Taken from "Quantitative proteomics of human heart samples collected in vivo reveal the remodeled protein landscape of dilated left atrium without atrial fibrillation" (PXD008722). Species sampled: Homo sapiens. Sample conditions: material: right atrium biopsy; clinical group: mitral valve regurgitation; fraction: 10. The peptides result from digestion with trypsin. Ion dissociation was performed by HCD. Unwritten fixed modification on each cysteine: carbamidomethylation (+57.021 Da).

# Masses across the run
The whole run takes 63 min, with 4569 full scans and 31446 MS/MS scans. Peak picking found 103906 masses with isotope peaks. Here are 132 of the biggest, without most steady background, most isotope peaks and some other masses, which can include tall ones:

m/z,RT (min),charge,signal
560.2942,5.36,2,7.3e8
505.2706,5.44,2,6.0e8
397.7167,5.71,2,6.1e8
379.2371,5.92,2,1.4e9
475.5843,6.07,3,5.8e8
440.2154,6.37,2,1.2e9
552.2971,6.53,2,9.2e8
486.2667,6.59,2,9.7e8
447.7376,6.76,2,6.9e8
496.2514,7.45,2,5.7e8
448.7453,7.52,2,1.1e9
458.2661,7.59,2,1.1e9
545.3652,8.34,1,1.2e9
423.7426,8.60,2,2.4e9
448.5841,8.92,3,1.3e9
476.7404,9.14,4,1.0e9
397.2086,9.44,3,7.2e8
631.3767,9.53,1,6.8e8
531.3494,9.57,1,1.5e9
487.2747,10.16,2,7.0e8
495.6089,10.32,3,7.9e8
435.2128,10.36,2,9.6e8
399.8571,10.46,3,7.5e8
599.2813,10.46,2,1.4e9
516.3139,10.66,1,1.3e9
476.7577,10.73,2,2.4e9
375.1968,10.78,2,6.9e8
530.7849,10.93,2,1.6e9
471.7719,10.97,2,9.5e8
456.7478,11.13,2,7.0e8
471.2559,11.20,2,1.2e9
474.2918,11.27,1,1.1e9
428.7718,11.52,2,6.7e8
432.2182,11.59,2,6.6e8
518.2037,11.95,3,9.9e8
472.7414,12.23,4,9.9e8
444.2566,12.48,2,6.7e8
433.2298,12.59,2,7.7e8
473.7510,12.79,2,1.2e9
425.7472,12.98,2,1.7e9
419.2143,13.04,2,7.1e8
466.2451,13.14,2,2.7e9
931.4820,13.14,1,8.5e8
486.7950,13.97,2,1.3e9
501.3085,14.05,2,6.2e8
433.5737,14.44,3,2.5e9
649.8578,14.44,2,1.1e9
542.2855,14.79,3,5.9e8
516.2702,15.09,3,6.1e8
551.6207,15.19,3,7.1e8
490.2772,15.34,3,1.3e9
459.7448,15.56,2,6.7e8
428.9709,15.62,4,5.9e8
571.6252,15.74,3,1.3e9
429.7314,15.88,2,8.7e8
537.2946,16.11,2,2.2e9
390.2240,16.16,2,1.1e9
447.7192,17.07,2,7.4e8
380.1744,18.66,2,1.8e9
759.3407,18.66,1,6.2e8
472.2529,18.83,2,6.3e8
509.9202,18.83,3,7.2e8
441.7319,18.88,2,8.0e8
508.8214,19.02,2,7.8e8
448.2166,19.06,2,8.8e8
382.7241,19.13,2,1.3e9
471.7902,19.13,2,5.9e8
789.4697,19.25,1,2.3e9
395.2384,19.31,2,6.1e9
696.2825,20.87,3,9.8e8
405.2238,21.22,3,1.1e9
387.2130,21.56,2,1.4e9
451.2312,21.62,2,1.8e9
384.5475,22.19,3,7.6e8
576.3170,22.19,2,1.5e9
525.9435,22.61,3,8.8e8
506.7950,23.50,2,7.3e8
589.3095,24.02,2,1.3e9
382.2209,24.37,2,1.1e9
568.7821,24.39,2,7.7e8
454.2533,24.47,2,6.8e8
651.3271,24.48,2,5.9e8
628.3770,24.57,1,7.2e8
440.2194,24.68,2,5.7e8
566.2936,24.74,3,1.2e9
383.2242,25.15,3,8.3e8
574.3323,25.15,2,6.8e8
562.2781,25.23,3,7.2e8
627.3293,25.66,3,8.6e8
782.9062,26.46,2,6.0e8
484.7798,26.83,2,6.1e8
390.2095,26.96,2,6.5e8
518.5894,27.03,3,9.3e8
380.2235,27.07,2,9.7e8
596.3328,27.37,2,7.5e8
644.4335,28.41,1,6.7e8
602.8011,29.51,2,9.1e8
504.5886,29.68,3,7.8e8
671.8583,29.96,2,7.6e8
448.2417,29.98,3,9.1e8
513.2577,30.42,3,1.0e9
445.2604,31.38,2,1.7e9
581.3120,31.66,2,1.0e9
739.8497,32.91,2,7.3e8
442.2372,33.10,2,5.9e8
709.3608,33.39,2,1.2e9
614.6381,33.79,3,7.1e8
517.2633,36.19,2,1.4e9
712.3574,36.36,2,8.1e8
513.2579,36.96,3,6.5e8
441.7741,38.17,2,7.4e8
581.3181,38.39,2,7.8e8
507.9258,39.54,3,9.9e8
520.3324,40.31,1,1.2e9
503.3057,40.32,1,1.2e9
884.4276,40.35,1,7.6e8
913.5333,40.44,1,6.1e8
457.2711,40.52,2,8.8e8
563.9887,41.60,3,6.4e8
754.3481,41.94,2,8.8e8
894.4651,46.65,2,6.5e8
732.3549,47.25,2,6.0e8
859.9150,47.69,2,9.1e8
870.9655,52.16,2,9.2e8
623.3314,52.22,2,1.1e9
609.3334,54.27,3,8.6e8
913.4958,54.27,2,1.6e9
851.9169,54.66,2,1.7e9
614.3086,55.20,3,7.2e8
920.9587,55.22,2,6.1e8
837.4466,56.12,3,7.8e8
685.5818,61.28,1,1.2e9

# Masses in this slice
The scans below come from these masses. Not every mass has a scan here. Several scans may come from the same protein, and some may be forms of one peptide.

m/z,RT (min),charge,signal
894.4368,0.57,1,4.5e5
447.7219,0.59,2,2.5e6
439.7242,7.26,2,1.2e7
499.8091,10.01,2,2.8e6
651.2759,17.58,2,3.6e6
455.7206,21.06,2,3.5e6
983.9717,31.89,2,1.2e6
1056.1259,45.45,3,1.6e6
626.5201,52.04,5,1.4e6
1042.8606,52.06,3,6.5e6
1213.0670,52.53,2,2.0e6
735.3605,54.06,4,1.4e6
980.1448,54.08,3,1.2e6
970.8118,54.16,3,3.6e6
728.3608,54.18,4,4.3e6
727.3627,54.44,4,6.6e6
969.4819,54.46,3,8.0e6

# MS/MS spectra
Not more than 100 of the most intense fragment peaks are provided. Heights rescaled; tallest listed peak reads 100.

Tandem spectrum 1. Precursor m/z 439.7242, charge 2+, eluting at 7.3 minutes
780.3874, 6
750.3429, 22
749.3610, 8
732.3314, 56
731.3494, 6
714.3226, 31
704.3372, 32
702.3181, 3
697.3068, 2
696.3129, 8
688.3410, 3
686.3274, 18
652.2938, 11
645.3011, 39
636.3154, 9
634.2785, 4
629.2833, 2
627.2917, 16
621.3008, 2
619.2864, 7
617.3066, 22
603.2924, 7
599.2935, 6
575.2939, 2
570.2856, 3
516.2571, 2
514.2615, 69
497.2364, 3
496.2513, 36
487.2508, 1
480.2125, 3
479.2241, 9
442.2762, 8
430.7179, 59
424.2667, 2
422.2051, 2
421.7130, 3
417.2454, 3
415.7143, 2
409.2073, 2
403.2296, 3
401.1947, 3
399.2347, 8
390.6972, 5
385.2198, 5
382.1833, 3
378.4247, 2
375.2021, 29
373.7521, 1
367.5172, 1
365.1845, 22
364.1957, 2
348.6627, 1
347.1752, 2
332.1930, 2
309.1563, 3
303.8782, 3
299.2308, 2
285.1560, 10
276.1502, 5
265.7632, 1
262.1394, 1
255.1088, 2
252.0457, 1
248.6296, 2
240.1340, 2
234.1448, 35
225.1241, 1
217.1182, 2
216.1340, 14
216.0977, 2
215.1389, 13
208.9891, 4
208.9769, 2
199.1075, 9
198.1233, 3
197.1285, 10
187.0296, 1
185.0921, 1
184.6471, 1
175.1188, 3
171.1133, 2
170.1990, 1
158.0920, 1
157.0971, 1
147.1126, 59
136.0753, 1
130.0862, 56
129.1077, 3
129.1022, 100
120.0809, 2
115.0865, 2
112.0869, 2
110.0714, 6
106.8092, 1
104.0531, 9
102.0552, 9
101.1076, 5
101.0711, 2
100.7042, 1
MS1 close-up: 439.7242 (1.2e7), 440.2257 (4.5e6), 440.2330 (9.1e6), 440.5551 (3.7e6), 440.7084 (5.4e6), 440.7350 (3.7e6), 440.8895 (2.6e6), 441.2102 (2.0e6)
Top hit: ELRDMSK 99%
Source protein: Epsilon-sarcoglycan (SGCE, O43556)
What each peak is: y(1)-H2O 129.1022, b(4) 514.2615, y(1) 147.1126, precursor-H2O^2 430.7179, y(1)-NH3 130.0862, b(6) 732.3314, b(5) 645.3011, b(4)-H2O 496.2513, y(2) 234.1448, a(6) 704.3372, b(6)-H2O 714.3226, y(6)^2 375.2021, y(3) 365.1845, a(5) 617.3066, b(5)-H2O 627.2917, y(2)-H2O 216.1340, a(2) 215.1389, y(5) 636.3154, a(1) 102.0552, Imm-M 104.0531, b(3) 399.2347, y(5)-NH3 619.2864, Imm-K 101.1076, int. LRD 385.2198, y(4) 480.2125, b(4)-NH3 497.2364, b(4)-H2O^2 248.6296, int. LRDM 516.2571, y(2)-NH3 217.1182, Imm-R-NH3 112.0869, y(3)-H2O 347.1752, b(2)-H2O 225.1241

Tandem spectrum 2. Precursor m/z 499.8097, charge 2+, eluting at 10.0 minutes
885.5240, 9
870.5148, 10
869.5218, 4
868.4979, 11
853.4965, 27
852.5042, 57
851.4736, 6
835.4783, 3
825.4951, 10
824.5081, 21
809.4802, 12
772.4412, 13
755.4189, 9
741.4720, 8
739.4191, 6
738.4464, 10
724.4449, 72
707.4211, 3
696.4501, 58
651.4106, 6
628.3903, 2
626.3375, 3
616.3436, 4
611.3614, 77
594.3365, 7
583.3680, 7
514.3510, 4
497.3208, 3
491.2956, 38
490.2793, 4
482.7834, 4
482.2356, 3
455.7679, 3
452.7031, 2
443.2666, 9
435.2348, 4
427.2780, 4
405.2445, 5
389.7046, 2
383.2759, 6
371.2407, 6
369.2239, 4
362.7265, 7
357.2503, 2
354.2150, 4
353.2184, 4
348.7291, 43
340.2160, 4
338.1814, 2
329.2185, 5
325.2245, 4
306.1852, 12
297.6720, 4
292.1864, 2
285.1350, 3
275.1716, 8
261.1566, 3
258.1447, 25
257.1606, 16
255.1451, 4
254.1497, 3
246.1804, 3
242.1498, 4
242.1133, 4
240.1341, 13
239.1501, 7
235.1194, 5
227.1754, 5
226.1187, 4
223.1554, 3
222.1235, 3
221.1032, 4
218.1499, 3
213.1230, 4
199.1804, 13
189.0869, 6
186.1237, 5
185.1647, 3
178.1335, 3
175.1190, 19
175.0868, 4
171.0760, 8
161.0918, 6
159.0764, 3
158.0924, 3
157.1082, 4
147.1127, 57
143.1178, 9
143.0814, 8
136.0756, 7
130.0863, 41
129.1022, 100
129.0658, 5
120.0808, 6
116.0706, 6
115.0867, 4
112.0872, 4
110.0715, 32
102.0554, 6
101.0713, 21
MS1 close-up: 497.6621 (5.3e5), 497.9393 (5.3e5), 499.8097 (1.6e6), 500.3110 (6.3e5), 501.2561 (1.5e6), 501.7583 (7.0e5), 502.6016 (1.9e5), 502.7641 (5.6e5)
Top hit: ILRNNLQK 99%
Source protein: Sodium/hydrogen exchanger 1 (SLC9A1, P19634)
What each peak is: y(1)-H2O 129.1022, b(5) 611.3614, b(6) 724.4449, a(6) 696.4501, b(7) 852.5042, y(1) 147.1127, y(1)-NH3 130.0863, precursor-NH3^2 491.2956, y(2)-NH3 258.1447, a(7) 824.5081, Imm-Q 101.0713, y(2)-H2O 257.1606, a(2) 199.1804, y(6) 772.4412, b(5)^2 306.1852, y(7)-NH3 868.4979, y(7) 885.5240, y(7)^2 443.2666, y(6)-NH3 755.4189, y(2) 275.1716, b(5)-NH3 594.3365, a(5) 583.3680, b(6)^2 362.7265, b(3) 383.2759, b(2) 227.1754, b(6)-NH3^2 354.2150, Imm-R-NH3 112.0872, int. LQ 242.1498, b(5)-NH3^2 297.6720, y(5) 616.3436, b(7)-NH3 835.4783, b(4) 497.3208, b(6)-NH3 707.4211

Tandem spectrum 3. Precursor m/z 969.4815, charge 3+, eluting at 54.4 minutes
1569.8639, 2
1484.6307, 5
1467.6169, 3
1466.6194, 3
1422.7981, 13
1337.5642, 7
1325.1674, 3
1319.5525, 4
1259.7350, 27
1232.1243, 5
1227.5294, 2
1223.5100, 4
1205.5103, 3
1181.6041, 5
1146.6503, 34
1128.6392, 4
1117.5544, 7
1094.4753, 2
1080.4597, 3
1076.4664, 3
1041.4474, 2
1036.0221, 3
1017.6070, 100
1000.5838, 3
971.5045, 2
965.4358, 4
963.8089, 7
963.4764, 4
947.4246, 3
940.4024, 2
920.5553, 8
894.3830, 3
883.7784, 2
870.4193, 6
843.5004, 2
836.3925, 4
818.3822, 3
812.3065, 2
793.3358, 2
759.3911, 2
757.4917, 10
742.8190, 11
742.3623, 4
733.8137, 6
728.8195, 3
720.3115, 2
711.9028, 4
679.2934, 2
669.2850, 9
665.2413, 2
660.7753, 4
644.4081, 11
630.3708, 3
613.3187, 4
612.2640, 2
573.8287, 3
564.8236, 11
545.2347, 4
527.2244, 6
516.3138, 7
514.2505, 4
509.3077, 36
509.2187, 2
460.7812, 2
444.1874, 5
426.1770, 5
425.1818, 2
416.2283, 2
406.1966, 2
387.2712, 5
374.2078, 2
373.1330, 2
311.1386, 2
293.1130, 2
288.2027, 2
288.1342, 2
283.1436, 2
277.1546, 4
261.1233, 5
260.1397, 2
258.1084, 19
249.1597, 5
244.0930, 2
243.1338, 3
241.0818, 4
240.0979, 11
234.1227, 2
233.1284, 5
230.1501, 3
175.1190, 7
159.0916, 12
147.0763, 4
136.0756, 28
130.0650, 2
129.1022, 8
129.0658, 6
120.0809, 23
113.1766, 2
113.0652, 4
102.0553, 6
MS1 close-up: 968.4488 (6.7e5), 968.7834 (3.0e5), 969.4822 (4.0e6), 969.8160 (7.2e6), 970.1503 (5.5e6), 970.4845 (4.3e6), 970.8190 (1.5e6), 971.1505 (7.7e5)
Top hit: EQWTKYEEENFYLEPYLKEVIR 99%
Source protein: Cytochrome b-c1 complex subunit 7 (UQCRB, P14927)
What each peak is: y(8) 1017.6070, y(8)^2 509.3077, y(9) 1146.6503, Imm-Y 136.0756, y(10) 1259.7350, Imm-F 120.0809, b(2) 258.1084, y(11) 1422.7981, Imm-W 159.0916, y(5) 644.4081, y(9)-H2O^2 564.8236, b(2)-H2O 240.0979, b(11)^2 742.8190, y(6) 757.4917, b(10)^2 669.2850, y(7) 920.5553, y(4) 516.3138, y(1) 175.1190, b(10) 1337.5642, precursor-NH3^3 963.8089, y(17)^2 1117.5544, b(11)-H2O^2 733.8137, a(1) 102.0553, b(4)-H2O 527.2244, b(3)-H2O 426.1770, b(11) 1484.6307, y(3) 387.2712, b(3) 444.1874, int. PY 261.1233, int. YL-CO 249.1597, y(19)^2 1232.1243, y(18)^2 1181.6041, int. PY-CO 233.1284, b(2)-NH3 241.0818, int. YL 277.1546, y(11)^2 711.9028, b(10)-H2O 1319.5525, precursor-H2O^3 963.4764, y(9)-H2O 1128.6392, b(7) 965.4358, b(6) 836.3925, b(10)-NH3^2 660.7753, b(4) 545.2347, b(9) 1223.5100, b(6)-H2O 818.3822, b(11)-NH3 1467.6169, b(7)-H2O 947.4246, b(9)-H2O 1205.5103, b(8)-H2O 1076.4664, int. TK 230.1501, y(20)^2 1325.1674, y(9)^2 573.8287, b(11)-H2O 1466.6194, y(10)^2 630.3708, y(16)^2 1036.0221, int. LE 243.1338, y(8)-NH3 1000.5838, int. EN 244.0930, b(8) 1094.4753, b(9)^2 612.2640, y(7)^2 460.7812, int. WT 288.1342, y(12) 1569.8639, int. WTK 416.2283, y(2) 288.2027, int. FY-CO 283.1436, int. PYL 374.2078, int. FY 311.1386, int. EEN 373.1330, int. YLE 406.1966, int. NFY 425.1818, int. WT-CO 260.1397, int. YE 293.1130, y(15)^2 971.5045, y(20)^3 883.7784

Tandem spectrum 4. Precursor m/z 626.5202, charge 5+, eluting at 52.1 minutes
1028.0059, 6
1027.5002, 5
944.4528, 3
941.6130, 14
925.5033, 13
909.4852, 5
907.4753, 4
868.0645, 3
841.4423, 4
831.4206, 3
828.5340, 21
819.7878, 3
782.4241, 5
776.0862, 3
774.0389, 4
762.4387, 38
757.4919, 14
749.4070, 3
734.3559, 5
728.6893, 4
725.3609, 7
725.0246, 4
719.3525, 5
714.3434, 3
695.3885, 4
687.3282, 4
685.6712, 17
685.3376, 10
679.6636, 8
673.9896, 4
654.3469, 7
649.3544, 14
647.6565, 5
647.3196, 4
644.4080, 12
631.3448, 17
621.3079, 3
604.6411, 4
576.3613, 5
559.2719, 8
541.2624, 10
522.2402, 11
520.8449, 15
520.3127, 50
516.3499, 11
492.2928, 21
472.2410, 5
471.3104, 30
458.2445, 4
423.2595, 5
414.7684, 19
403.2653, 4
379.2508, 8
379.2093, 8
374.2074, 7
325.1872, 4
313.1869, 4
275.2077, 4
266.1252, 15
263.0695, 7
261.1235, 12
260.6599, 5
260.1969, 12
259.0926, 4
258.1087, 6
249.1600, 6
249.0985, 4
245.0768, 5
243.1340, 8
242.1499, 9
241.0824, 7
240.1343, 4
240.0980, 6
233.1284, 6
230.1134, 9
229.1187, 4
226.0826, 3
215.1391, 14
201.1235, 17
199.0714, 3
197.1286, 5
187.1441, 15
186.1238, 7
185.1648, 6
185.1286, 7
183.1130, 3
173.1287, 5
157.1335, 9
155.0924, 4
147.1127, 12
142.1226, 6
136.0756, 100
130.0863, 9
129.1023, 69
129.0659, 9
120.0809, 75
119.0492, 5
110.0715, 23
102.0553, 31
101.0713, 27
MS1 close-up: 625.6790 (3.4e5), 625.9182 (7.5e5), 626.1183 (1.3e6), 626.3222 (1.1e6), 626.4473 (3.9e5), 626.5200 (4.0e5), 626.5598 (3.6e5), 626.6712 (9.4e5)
Top hit: HQILPKEQWTKYEEENFYLEPYLK isolated at M+3 98%
Source protein: Cytochrome b-c1 complex subunit 7 (UQCRB, P14927)
What each peak is: Imm-Y 136.0756, Imm-F 120.0809, y(1)-H2O 129.1023, y(4) 520.3127, y(6) 762.4387, Imm-E 102.0553, Imm-Q 101.0713, Imm-H 110.0715, b(4) 492.2928, b(16)^3 iso1 685.6712, b(10)^2 631.3448, b(2) 266.1252, int. LE-CO 215.1391, y(5) 649.3544, y(7) 925.5033, y(2) 260.1969, y(1) 147.1127, int. PY 261.1235, b(16)^3 685.3376, int. QI 242.1499, int. EQ-CO 230.1134, y(1)-NH3 130.0863, b(3) 379.2093, int. LE 243.1340, int. PYL 374.2074, int. EE-H2O 241.0824, b(16)^2 iso1 1028.0059, int. EQ-H2O 240.0980, int. PY-CO 233.1284, int. EQ 258.1087, y(3) 423.2595, b(15)^3 iso1 647.6565, b(17)^3 734.3559, y(4)^2 260.6599, b(16)^2 1027.5002, int. EE 259.0926, b(13)^2 841.4423, b(11)^2 695.3885, b(2)-NH3 249.0985, b(15)^3 647.3196, y(11)-NH3^2 714.3434

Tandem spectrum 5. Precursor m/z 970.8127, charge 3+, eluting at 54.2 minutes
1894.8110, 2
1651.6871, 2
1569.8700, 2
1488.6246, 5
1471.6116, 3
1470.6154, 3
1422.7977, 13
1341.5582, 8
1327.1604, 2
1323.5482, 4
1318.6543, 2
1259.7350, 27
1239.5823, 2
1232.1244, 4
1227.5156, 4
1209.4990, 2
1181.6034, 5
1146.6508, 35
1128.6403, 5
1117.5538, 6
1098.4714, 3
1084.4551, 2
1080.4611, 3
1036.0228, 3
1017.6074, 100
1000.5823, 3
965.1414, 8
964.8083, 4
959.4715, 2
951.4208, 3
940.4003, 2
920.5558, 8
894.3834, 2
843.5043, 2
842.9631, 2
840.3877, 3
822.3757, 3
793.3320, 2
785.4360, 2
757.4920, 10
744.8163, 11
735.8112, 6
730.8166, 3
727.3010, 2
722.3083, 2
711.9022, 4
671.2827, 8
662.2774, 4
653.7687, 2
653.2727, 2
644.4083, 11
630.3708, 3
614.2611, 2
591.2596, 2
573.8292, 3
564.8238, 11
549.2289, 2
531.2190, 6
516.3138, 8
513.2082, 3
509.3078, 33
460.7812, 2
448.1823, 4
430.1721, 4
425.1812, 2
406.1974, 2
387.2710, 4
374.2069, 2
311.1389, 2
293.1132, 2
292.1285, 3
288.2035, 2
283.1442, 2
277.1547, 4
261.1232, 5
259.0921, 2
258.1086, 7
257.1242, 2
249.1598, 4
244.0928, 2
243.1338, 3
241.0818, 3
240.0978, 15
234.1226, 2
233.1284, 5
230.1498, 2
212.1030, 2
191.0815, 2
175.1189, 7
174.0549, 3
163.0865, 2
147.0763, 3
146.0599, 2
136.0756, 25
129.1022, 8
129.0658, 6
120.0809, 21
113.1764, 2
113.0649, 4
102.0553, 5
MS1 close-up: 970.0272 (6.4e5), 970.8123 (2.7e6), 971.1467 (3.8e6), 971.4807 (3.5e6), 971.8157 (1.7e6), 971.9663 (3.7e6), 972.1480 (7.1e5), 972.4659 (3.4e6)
Against scan 3, the neutral mass is about 3.99 Da heavier. Recurring here: scan 3's y(10)^2, y(11), y(11)^2, y(12), y(16)^2, y(17)^2, y(18)^2 and y(19)^2. Moved by the same mass: scan 3's b(3) to 448.1823, b(4) to 549.2289, b(6) to 840.3877, b(8) to 1098.4714, b(9) to 1227.5156.
Top hit: EQW(+3.99)TKYEEENFYLEPYLKEVIR 90%
Source protein: Cytochrome b-c1 complex subunit 7 (UQCRB, P14927)
What each peak is: y(8) 1017.6074, y(9) 1146.6508, y(8)^2 509.3078, y(10) 1259.7350, Imm-Y 136.0756, Imm-F 120.0809, b(2)-H2O 240.0978, y(11) 1422.7977, y(9)-H2O^2 564.8238, y(5) 644.4083, b(11)^2 744.8163, y(6) 757.4920, precursor-NH3^3 965.1414, b(10) 1341.5582, y(4) 516.3138, b(10)^2 671.2827, y(7) 920.5558, y(1) 175.1189, b(2) 258.1086, b(11)-H2O^2 735.8112, b(4)-H2O 531.2190, y(17)^2 1117.5538, b(11) 1488.6246, a(1) 102.0553, y(18)^2 1181.6034, y(9)-H2O 1128.6403, int. PY 261.1232, int. PY-CO 233.1284, int. YL-CO 249.1598, int. YL 277.1547, b(10)-H2O 1323.5482, b(10)-H2O^2 662.2774, y(3) 387.2710, y(19)^2 1232.1244, y(11)^2 711.9022, precursor-H2O^3 964.8083, b(9) 1227.5156, b(3)-H2O 430.1721, b(3) 448.1823, b(11)-NH3 1471.6116, b(6)-H2O 822.3757, b(11)-H2O 1470.6154, b(2)-NH3 241.0818, int. LE 243.1338, y(8)-NH3 1000.5823, b(6) 840.3877, b(8) 1098.4714, b(7)-H2O 951.4208, y(10)^2 630.3708, b(8)-H2O 1080.4611, int. W(+3.99)T 292.1285, y(9)^2 573.8292, y(16)^2 1036.0228, y(12) 1569.8700, b(9)-H2O 1209.4990, y(20)^2 1327.1604, y(7)^2 460.7812, int. EN 244.0928, b(4) 549.2289, y(12)^2 785.4360, int. TK 230.1498, int. PYL 374.2069, int. EE 259.0921, y(2) 288.2035, int. FY-CO 283.1442, b(12) 1651.6871, y(20)-NH3^2 1318.6543, int. FY 311.1389, int. YLE 406.1974, int. NFY 425.1812, b(9)^2 614.2611, int. YE 293.1132

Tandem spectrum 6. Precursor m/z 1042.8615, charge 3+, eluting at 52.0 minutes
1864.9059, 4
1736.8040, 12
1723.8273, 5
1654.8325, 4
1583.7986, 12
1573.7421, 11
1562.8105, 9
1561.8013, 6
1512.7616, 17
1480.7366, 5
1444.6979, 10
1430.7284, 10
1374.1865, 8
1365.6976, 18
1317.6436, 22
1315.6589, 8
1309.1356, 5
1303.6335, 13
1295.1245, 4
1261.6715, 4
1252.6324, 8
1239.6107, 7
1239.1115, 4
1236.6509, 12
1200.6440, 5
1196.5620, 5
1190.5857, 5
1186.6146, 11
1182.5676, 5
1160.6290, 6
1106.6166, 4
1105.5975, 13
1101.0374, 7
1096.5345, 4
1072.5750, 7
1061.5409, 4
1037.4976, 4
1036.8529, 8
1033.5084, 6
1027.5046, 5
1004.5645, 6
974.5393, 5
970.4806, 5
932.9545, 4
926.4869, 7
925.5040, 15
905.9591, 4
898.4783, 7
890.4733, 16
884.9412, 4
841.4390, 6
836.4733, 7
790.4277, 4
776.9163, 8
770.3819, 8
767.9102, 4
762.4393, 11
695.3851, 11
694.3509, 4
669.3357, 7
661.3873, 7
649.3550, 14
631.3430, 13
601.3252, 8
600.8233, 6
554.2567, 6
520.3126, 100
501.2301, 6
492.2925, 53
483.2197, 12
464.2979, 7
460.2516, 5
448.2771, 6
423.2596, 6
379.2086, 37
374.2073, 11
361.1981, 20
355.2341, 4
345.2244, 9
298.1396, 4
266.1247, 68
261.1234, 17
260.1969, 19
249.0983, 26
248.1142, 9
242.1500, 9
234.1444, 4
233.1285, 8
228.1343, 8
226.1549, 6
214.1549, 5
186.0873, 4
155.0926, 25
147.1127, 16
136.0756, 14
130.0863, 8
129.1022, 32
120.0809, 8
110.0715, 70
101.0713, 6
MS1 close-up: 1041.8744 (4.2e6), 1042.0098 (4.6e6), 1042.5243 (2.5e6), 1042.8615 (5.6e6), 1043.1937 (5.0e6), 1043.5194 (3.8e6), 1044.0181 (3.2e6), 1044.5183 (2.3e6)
Top hit: HQILPKEQWTKYEEENFYLEPYLK isolated at M+1 99%
Source protein: Cytochrome b-c1 complex subunit 7 (UQCRB, P14927)
What each peak is: y(4) 520.3126, Imm-H 110.0715, b(2) 266.1247, b(4) 492.2925, b(3) 379.2086, y(1)-H2O 129.1022, b(2)-NH3 249.0983, y(20)^2 1317.6436, b(3)-H2O 361.1981, y(2) 260.1969, int. PY 261.1234, y(1) 147.1127, y(7) 925.5040, y(5) 649.3550, Imm-Y 136.0756, b(10)^2 631.3430, b(20)^2 1303.6335, y(13) 1736.8040, y(9) 1186.6146, y(6) 762.4393, b(11)^2 695.3851, int. PYL 374.2073, y(12) 1573.7421, y(11) 1444.6979, y(22)^2 1430.7284, b(2)-H2O 248.1142, int. QI 242.1500, y(1)-NH3 130.0863, y(21)^2 1374.1865, precursor-NH3^3 1036.8529, int. PKEQWT 770.3819, int. PY-CO 233.1285, b(12)^2 776.9163, Imm-F 120.0809, y(10) 1315.6589, y(8) 1072.5750, b(17)^2 1101.0374, b(19)^2 iso1 1239.6107, a(4) 464.2979, int. PKEQW 669.3357, y(3) 423.2596, Imm-Q 101.0713, b(13)^2 841.4390, int. PK 226.1549, b(9) 1160.6290, b(8) 974.5393, int. QI-CO 214.1549, b(18)^2 1182.5676, b(15)^2 970.4806, y(20)-NH3^2 1309.1356, b(16)^2 1027.5046, y(18)-NH3^2 1196.5620, b(14)^2 905.9591, b(19)^2 1239.1115, y(14)^2 932.9545, b(20)-NH3^2 1295.1245, b(12)-H2O^2 767.9102, int. QIL 355.2341, y(14) 1864.9059, b(10) 1261.6715

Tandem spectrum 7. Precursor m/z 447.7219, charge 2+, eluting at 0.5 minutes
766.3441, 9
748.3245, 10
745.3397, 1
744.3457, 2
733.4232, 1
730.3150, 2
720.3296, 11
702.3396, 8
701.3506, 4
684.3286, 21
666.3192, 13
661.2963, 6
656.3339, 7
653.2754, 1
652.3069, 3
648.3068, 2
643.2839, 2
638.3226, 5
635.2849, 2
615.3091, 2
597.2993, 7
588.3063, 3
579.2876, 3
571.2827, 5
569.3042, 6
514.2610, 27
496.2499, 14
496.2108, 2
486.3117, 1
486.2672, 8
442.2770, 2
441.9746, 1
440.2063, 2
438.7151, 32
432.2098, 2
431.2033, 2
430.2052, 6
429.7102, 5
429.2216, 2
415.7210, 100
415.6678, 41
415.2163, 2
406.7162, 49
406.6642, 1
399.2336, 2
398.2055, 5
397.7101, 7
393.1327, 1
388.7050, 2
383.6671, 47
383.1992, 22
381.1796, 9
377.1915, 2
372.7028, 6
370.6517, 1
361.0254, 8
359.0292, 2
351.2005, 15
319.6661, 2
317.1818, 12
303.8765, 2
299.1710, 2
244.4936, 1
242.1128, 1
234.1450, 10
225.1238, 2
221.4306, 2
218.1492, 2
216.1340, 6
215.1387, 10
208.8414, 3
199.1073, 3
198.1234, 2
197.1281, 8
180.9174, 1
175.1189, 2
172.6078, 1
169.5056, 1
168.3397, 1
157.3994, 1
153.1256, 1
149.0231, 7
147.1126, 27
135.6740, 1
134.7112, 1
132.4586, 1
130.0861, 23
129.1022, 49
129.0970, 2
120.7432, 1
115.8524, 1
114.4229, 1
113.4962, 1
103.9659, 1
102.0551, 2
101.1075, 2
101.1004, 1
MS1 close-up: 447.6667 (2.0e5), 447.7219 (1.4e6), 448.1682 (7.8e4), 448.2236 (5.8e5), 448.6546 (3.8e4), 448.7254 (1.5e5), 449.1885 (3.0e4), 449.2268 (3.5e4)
Against scan 1, this peptide measures about 16.00 Da heavier. Shared peaks include that scan's b(3), b(4), y(1) and y(2). Moved by the same mass: that scan's b(5) to 661.2963, b(6) to 748.3245, y(3) to 381.1796, y(4) to 496.2108, y(5) to 652.3069.
Top hit: ELRDM(+15.99)SK 99%
Source protein: Epsilon-sarcoglycan (SGCE, O43556)
What each peak is: precursor-CH4SO^2 415.7210, y(1)-H2O 129.1022, precursor-H2O^2 438.7151, b(4) 514.2610, y(1) 147.1126, y(1)-NH3 130.0861, y(6)^2 383.1992, b(6)-CH4SO 684.3286, y(6)-CH4SO^2 351.2005, b(4)-H2O 496.2499, y(3)-CH4SO 317.1818, a(6) 720.3296, y(2) 234.1450, a(2) 215.1387, b(6) 748.3245, y(3) 381.1796, a(4) 486.2672, b(5)-CH4SO 597.2993, y(2)-H2O 216.1340, b(5) 661.2963, y(5) 652.3069, y(5)-CH4SO 588.3063, Imm-K 101.1075, b(6)-H2O 730.3150, a(1) 102.0551, b(5)-H2O 643.2839, b(3) 399.2336, b(2)-H2O 225.1238, y(4)-CH4SO 432.2098, y(4) 496.2108, y(5)-NH3 635.2849

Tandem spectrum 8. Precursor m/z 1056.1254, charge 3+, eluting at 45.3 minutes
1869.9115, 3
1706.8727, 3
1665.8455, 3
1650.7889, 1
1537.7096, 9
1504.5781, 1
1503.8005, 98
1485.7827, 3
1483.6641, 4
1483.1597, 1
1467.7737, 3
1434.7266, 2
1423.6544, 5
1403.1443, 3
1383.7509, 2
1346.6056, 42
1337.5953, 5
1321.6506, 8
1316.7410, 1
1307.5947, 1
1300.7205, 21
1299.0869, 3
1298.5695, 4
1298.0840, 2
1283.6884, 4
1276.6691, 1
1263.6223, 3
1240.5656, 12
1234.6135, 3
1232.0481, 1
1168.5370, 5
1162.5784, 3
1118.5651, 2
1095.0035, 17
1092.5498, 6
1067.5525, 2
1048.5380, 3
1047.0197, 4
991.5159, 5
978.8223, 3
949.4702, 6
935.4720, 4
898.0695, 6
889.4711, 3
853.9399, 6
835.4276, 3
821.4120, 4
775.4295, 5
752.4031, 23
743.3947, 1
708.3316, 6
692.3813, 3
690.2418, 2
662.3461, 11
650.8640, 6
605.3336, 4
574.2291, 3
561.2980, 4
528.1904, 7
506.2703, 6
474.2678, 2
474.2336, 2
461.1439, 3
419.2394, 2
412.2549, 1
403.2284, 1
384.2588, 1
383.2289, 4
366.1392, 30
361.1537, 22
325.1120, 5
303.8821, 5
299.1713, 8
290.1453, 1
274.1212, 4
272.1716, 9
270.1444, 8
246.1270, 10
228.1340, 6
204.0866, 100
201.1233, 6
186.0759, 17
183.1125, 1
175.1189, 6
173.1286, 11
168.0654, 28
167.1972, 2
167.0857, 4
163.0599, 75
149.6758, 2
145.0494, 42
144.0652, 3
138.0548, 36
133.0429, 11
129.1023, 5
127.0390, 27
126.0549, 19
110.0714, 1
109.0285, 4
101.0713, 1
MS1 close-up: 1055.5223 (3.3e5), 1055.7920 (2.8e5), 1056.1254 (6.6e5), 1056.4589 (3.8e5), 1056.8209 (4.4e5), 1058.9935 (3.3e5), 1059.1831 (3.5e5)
Top hit: LNAIN(+1864.63)ITSALDR isolated at M+1 90%
Source protein: Epsilon-sarcoglycan (SGCE, O43556)
What each peak is: oxonium HexNAc 204.0866, Y1 1503.8005, oxonium HexNAc fragment 138.0548, oxonium HexHexNAc 366.1392, oxonium HexNAc-2H2O 168.0654, Y1^2 752.4031, Y0 1300.7205, oxonium HexNAc-H2O 186.0759, y(6) 662.3461, b(3) 299.1713, oxonium Hex2HexNAc 528.1904, y(1) 175.1189, Y2^2 853.9399, Y0^2 650.8640, b(2) 228.1340, y(7) 775.4295, y(5) 561.2980, y(8) 889.4711, oxonium HexNAc fragment 144.0652, Y2 1706.8727, y(4) 474.2678, y(3) 403.2284, b(4) 412.2549, y(2) 290.1453, a(4) 384.2588

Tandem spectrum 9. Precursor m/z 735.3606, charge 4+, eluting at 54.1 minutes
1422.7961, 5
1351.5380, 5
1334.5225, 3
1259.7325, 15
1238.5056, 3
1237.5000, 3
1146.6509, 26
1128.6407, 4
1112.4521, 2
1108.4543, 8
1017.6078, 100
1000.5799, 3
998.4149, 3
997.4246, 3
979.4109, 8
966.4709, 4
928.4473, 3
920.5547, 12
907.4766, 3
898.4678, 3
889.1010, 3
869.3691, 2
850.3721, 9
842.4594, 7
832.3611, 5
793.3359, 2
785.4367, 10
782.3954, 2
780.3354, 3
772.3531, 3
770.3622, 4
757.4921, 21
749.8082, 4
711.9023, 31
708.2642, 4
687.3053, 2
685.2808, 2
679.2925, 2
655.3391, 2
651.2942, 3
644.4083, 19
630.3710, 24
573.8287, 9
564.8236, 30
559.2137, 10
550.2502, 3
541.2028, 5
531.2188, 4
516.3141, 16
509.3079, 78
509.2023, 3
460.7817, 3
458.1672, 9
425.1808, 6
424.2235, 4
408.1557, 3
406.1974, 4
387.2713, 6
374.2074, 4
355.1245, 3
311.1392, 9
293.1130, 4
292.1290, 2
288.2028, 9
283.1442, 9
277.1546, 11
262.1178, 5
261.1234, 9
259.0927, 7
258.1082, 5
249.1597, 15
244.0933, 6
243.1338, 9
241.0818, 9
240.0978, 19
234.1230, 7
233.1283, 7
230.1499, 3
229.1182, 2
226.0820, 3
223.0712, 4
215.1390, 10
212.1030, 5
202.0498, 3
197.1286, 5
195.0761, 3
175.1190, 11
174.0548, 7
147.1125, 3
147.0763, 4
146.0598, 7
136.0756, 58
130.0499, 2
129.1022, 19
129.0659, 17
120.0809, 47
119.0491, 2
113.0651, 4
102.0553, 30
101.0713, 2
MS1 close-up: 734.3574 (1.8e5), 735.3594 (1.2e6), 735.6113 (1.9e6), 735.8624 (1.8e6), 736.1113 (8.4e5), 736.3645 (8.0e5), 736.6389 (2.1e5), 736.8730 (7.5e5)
Against scan 3, this peptide measures about 31.99 Da heavier. Recurring here: that scan's y(8), y(8)^2, y(9), y(9)^2, y(10), y(10)^2, y(11) and y(11)^2. Shifted by that mass, divided by the ion's charge: that scan's b(7) to 997.4246, b(10)^2 to 685.2808.
Top hit: EQW(+31.99)TKYEEENFYLEPYLKEVIR 90%
Source protein: Cytochrome b-c1 complex subunit 7 (UQCRB, P14927)
What each peak is: y(8) 1017.6078, y(8)^2 509.3079, Imm-Y 136.0756, Imm-F 120.0809, y(11)^2 711.9023, y(9)-H2O^2 564.8236, a(1) 102.0553, y(9) 1146.6509, y(10)^2 630.3710, y(6) 757.4921, y(5) 644.4083, b(2)-H2O 240.0978, y(4) 516.3141, y(10) 1259.7325, int. YL-CO 249.1597, y(7) 920.5547, int. YL 277.1546, y(1) 175.1190, b(4)-H2O 559.2137, int. LE-CO 215.1390, y(12)^2 785.4367, int. FY 311.1392, b(6)-H2O 850.3721, int. LE 243.1338, y(2) 288.2028, b(2)-NH3 241.0818, int. FY-CO 283.1442, int. PY 261.1234, y(9)^2 573.8287, b(3)-H2O 458.1672, b(7)-H2O 979.4109, b(8)-H2O 1108.4543, int. PY-CO 233.1283, int. NF-CO 234.1230, y(13)^2 842.4594, int. EE 259.0927, y(3) 387.2713, int. NFY 425.1808, int. EN 244.0933, b(2) 258.1082, y(11) 1422.7961, b(10)-H2O 1351.5380, int. NF 262.1178, int. YLE 406.1974, int. YE 293.1130, b(11)-H2O^2 749.8082, int. PYL 374.2074, int. FYL 424.2235, y(9)-H2O 1128.6407, int. EN-H2O 226.0820, int. KYEE 550.2502, b(9)-H2O iso1 1238.5056, int. TK 230.1499, y(14)-NH3^2 898.4678, y(7)^2 460.7817, y(8)-NH3 1000.5799, b(9)-H2O 1237.5000, b(7) 997.4246, b(10)^2 685.2808, int. EV 229.1182, b(5)-H2O 687.3053, Imm-Q 101.0713

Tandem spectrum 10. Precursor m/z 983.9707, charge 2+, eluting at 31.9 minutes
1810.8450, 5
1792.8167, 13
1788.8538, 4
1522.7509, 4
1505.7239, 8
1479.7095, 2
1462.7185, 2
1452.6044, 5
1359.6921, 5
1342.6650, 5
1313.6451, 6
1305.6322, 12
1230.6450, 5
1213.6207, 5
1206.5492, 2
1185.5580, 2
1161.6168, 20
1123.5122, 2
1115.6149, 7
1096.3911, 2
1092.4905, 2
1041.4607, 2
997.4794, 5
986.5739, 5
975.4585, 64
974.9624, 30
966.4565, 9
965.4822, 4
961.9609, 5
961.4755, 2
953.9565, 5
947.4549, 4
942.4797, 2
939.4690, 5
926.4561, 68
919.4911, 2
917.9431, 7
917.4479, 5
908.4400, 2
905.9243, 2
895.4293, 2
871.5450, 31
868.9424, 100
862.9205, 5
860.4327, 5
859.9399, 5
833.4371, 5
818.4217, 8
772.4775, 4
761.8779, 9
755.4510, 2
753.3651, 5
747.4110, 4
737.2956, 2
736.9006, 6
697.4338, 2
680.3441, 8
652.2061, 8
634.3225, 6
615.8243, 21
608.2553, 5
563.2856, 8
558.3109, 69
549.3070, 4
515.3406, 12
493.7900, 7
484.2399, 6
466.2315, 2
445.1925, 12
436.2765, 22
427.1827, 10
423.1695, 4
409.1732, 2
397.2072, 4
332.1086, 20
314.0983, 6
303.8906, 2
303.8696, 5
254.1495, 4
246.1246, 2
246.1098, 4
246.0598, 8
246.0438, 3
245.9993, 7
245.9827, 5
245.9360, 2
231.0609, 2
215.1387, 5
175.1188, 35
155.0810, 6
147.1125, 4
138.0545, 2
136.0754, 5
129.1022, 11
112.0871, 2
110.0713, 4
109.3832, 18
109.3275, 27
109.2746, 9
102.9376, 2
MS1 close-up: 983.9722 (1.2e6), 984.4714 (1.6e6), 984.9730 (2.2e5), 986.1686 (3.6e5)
Top hit: DDTIYEDEDVKEAIRR 99%
Source protein: Cytochrome b-c1 complex subunit 7 (UQCRB, P14927)
What each peak is: y(14)^2 868.9424, y(9)^2 558.3109, y(15)^2 926.4561, precursor-NH3^2 975.4585, y(1) 175.1188, y(7) 871.5450, precursor-H2O^2 974.9624, y(10)^2 615.8243, b(3) 332.1086, b(15) 1792.8167, b(4) 445.1925, y(4) 515.3406, b(4)-H2O 427.1827, y(12)^2 761.8779, y(12)-NH3 1505.7239, y(13)^2 818.4217, y(11)^2 680.3441, y(9) 1115.6149, y(15)-NH3^2 917.9431, y(8)^2 493.7900, b(3)-H2O 314.0983, b(5) 608.2553, y(14)-NH3^2 860.4327, b(12) 1452.6044, y(15)-H2O^2 917.4479, y(11)-NH3 1342.6650, y(12)-NH3^2 753.3651, y(8) 986.5739, Imm-Y 136.0754, y(10)-NH3 1213.6207, y(10) 1230.6450, y(11) 1359.6921, int. TI 215.1387, y(14)-H2O^2 859.9399, y(12) 1522.7509, y(6) 772.4775, y(9)-H2O^2 549.3070, Imm-R-NH3 112.0871, y(6)-NH3 755.4510, b(9) 1096.3911, b(6) 737.2956, b(2) 231.0609

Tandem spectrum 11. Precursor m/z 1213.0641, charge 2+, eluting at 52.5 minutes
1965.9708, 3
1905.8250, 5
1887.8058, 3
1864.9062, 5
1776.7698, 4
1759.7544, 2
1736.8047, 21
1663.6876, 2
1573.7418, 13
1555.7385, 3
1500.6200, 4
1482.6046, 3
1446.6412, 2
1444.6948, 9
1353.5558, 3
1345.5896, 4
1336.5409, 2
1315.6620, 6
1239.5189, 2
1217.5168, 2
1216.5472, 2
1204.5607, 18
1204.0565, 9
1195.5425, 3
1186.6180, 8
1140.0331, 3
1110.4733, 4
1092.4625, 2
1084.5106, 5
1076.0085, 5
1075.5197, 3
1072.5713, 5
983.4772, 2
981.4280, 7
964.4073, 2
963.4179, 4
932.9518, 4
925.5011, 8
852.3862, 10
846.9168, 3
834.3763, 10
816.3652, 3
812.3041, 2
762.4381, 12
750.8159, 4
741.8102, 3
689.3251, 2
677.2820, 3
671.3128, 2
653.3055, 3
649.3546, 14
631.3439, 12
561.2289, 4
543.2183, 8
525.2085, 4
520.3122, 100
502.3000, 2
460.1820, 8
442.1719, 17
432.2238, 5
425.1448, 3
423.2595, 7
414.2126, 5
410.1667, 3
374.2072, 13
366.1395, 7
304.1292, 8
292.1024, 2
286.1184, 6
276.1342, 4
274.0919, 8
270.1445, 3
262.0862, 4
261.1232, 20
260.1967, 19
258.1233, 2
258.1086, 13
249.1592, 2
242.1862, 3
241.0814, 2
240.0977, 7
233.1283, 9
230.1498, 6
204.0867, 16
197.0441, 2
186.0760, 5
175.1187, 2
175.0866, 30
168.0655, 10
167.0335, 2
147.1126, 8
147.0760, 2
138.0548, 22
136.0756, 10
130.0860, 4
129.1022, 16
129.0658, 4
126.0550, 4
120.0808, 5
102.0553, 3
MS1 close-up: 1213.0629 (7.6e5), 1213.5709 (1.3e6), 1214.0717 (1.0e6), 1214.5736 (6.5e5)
Top hit: EQW(+15.99)TKYEEENFYLEPYLK 90%
Source protein: Cytochrome b-c1 complex subunit 7 (UQCRB, P14927)
What each peak is: y(4) 520.3122, y(13) 1736.8047, int. PY 261.1232, y(2) 260.1967, precursor-NH3^2 1204.5607, b(3)-H2O 442.1719, y(1)-H2O 129.1022, y(5) 649.3546, int. PYL 374.2072, b(2) 258.1086, y(12) 1573.7418, y(5)-H2O 631.3439, y(6) 762.4381, Imm-Y 136.0756, b(6)-H2O 834.3763, b(6) 852.3862, int. PY-CO 233.1283, y(11) 1444.6948, precursor-H2O^2 1204.0565, y(7) 925.5011, y(1) 147.1126, b(3) 460.1820, y(9) 1186.6180, int. W(+15.99)T 304.1292, b(4)-H2O 543.2183, b(2)-H2O 240.0977, y(3) 423.2595, b(7) 981.4280, y(10) 1315.6620, int. TK 230.1498, int. W(+15.99)T-H2O 286.1184, int. W(+15.99)TK-H2O 414.2126, y(8) 1072.5713, y(16)-NH3^2 1076.0085, b(14) 1905.8250, y(14) 1864.9062, int. W(+15.99)TK 432.2238, Imm-F 120.0808, y(16)^2 1084.5106, y(1)-NH3 130.0860, int. W(+15.99)T-CO 276.1342, b(4) 561.2289, b(11) 1500.6200, b(8) 1110.4733, y(14)^2 932.9518, b(7)-H2O 963.4179, b(11)^2 750.8159, b(13) 1776.7698, y(2)-H2O 242.1862, b(10) 1353.5558, b(11)-H2O^2 741.8102, b(14)-H2O 1887.8058, y(12)-H2O 1555.7385, a(1) 102.0553, b(10)^2 677.2820, b(11)-H2O 1482.6046, b(2)-NH3 241.0814, b(5) 689.3251, b(7)-NH3 964.4073, b(12) 1663.6876, b(8)-H2O 1092.4625, b(5)-H2O 671.3128, b(10)-NH3 1336.5409, b(9) 1239.5189, y(4)-H2O 502.3000, y(15)^2 983.4772, b(13)-NH3 1759.7544

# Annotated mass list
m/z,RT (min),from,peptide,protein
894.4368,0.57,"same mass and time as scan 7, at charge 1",ELRDM(+15.99)SK,SGCE
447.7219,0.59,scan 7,ELRDM(+15.99)SK,SGCE
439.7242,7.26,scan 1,ELRDMSK,SGCE
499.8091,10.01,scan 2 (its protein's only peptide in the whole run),ILRNNLQK,SLC9A1 (rests on one peptide)
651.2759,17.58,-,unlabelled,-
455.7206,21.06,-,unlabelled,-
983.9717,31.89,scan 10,DDTIYEDEDVKEAIRR,UQCRB
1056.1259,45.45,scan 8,LNAIN(+1864.63)ITSALDR isolated at M+1,SGCE
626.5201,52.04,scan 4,HQILPKEQWTKYEEENFYLEPYLK isolated at M+3,UQCRB
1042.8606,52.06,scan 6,HQILPKEQWTKYEEENFYLEPYLK isolated at M+1,UQCRB
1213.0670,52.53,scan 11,EQW(+15.99)TKYEEENFYLEPYLK,UQCRB
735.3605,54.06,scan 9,EQW(+31.99)TKYEEENFYLEPYLKEVIR,UQCRB
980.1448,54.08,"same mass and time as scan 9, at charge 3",EQW(+31.99)TKYEEENFYLEPYLKEVIR,UQCRB
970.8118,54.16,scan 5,EQW(+3.99)TKYEEENFYLEPYLKEVIR,UQCRB
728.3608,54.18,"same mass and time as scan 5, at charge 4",EQW(+3.99)TKYEEENFYLEPYLKEVIR,UQCRB
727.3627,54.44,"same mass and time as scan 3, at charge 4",EQWTKYEEENFYLEPYLKEVIR,UQCRB
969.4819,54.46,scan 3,EQWTKYEEENFYLEPYLKEVIR,UQCRB

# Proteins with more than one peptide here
- Scans 1, 7 and 8: 2 peptides of Epsilon-sarcoglycan (SGCE, O43556). These scans cover residues 196-207 and 370-376 of its 437 residues.
- Scans 3, 4, 5, 6, 9, 10 and 11: 4 peptides of Cytochrome b-c1 complex subunit 7 (UQCRB, P14927). These scans cover residues 35-50 and 73-100 of its 111 residues.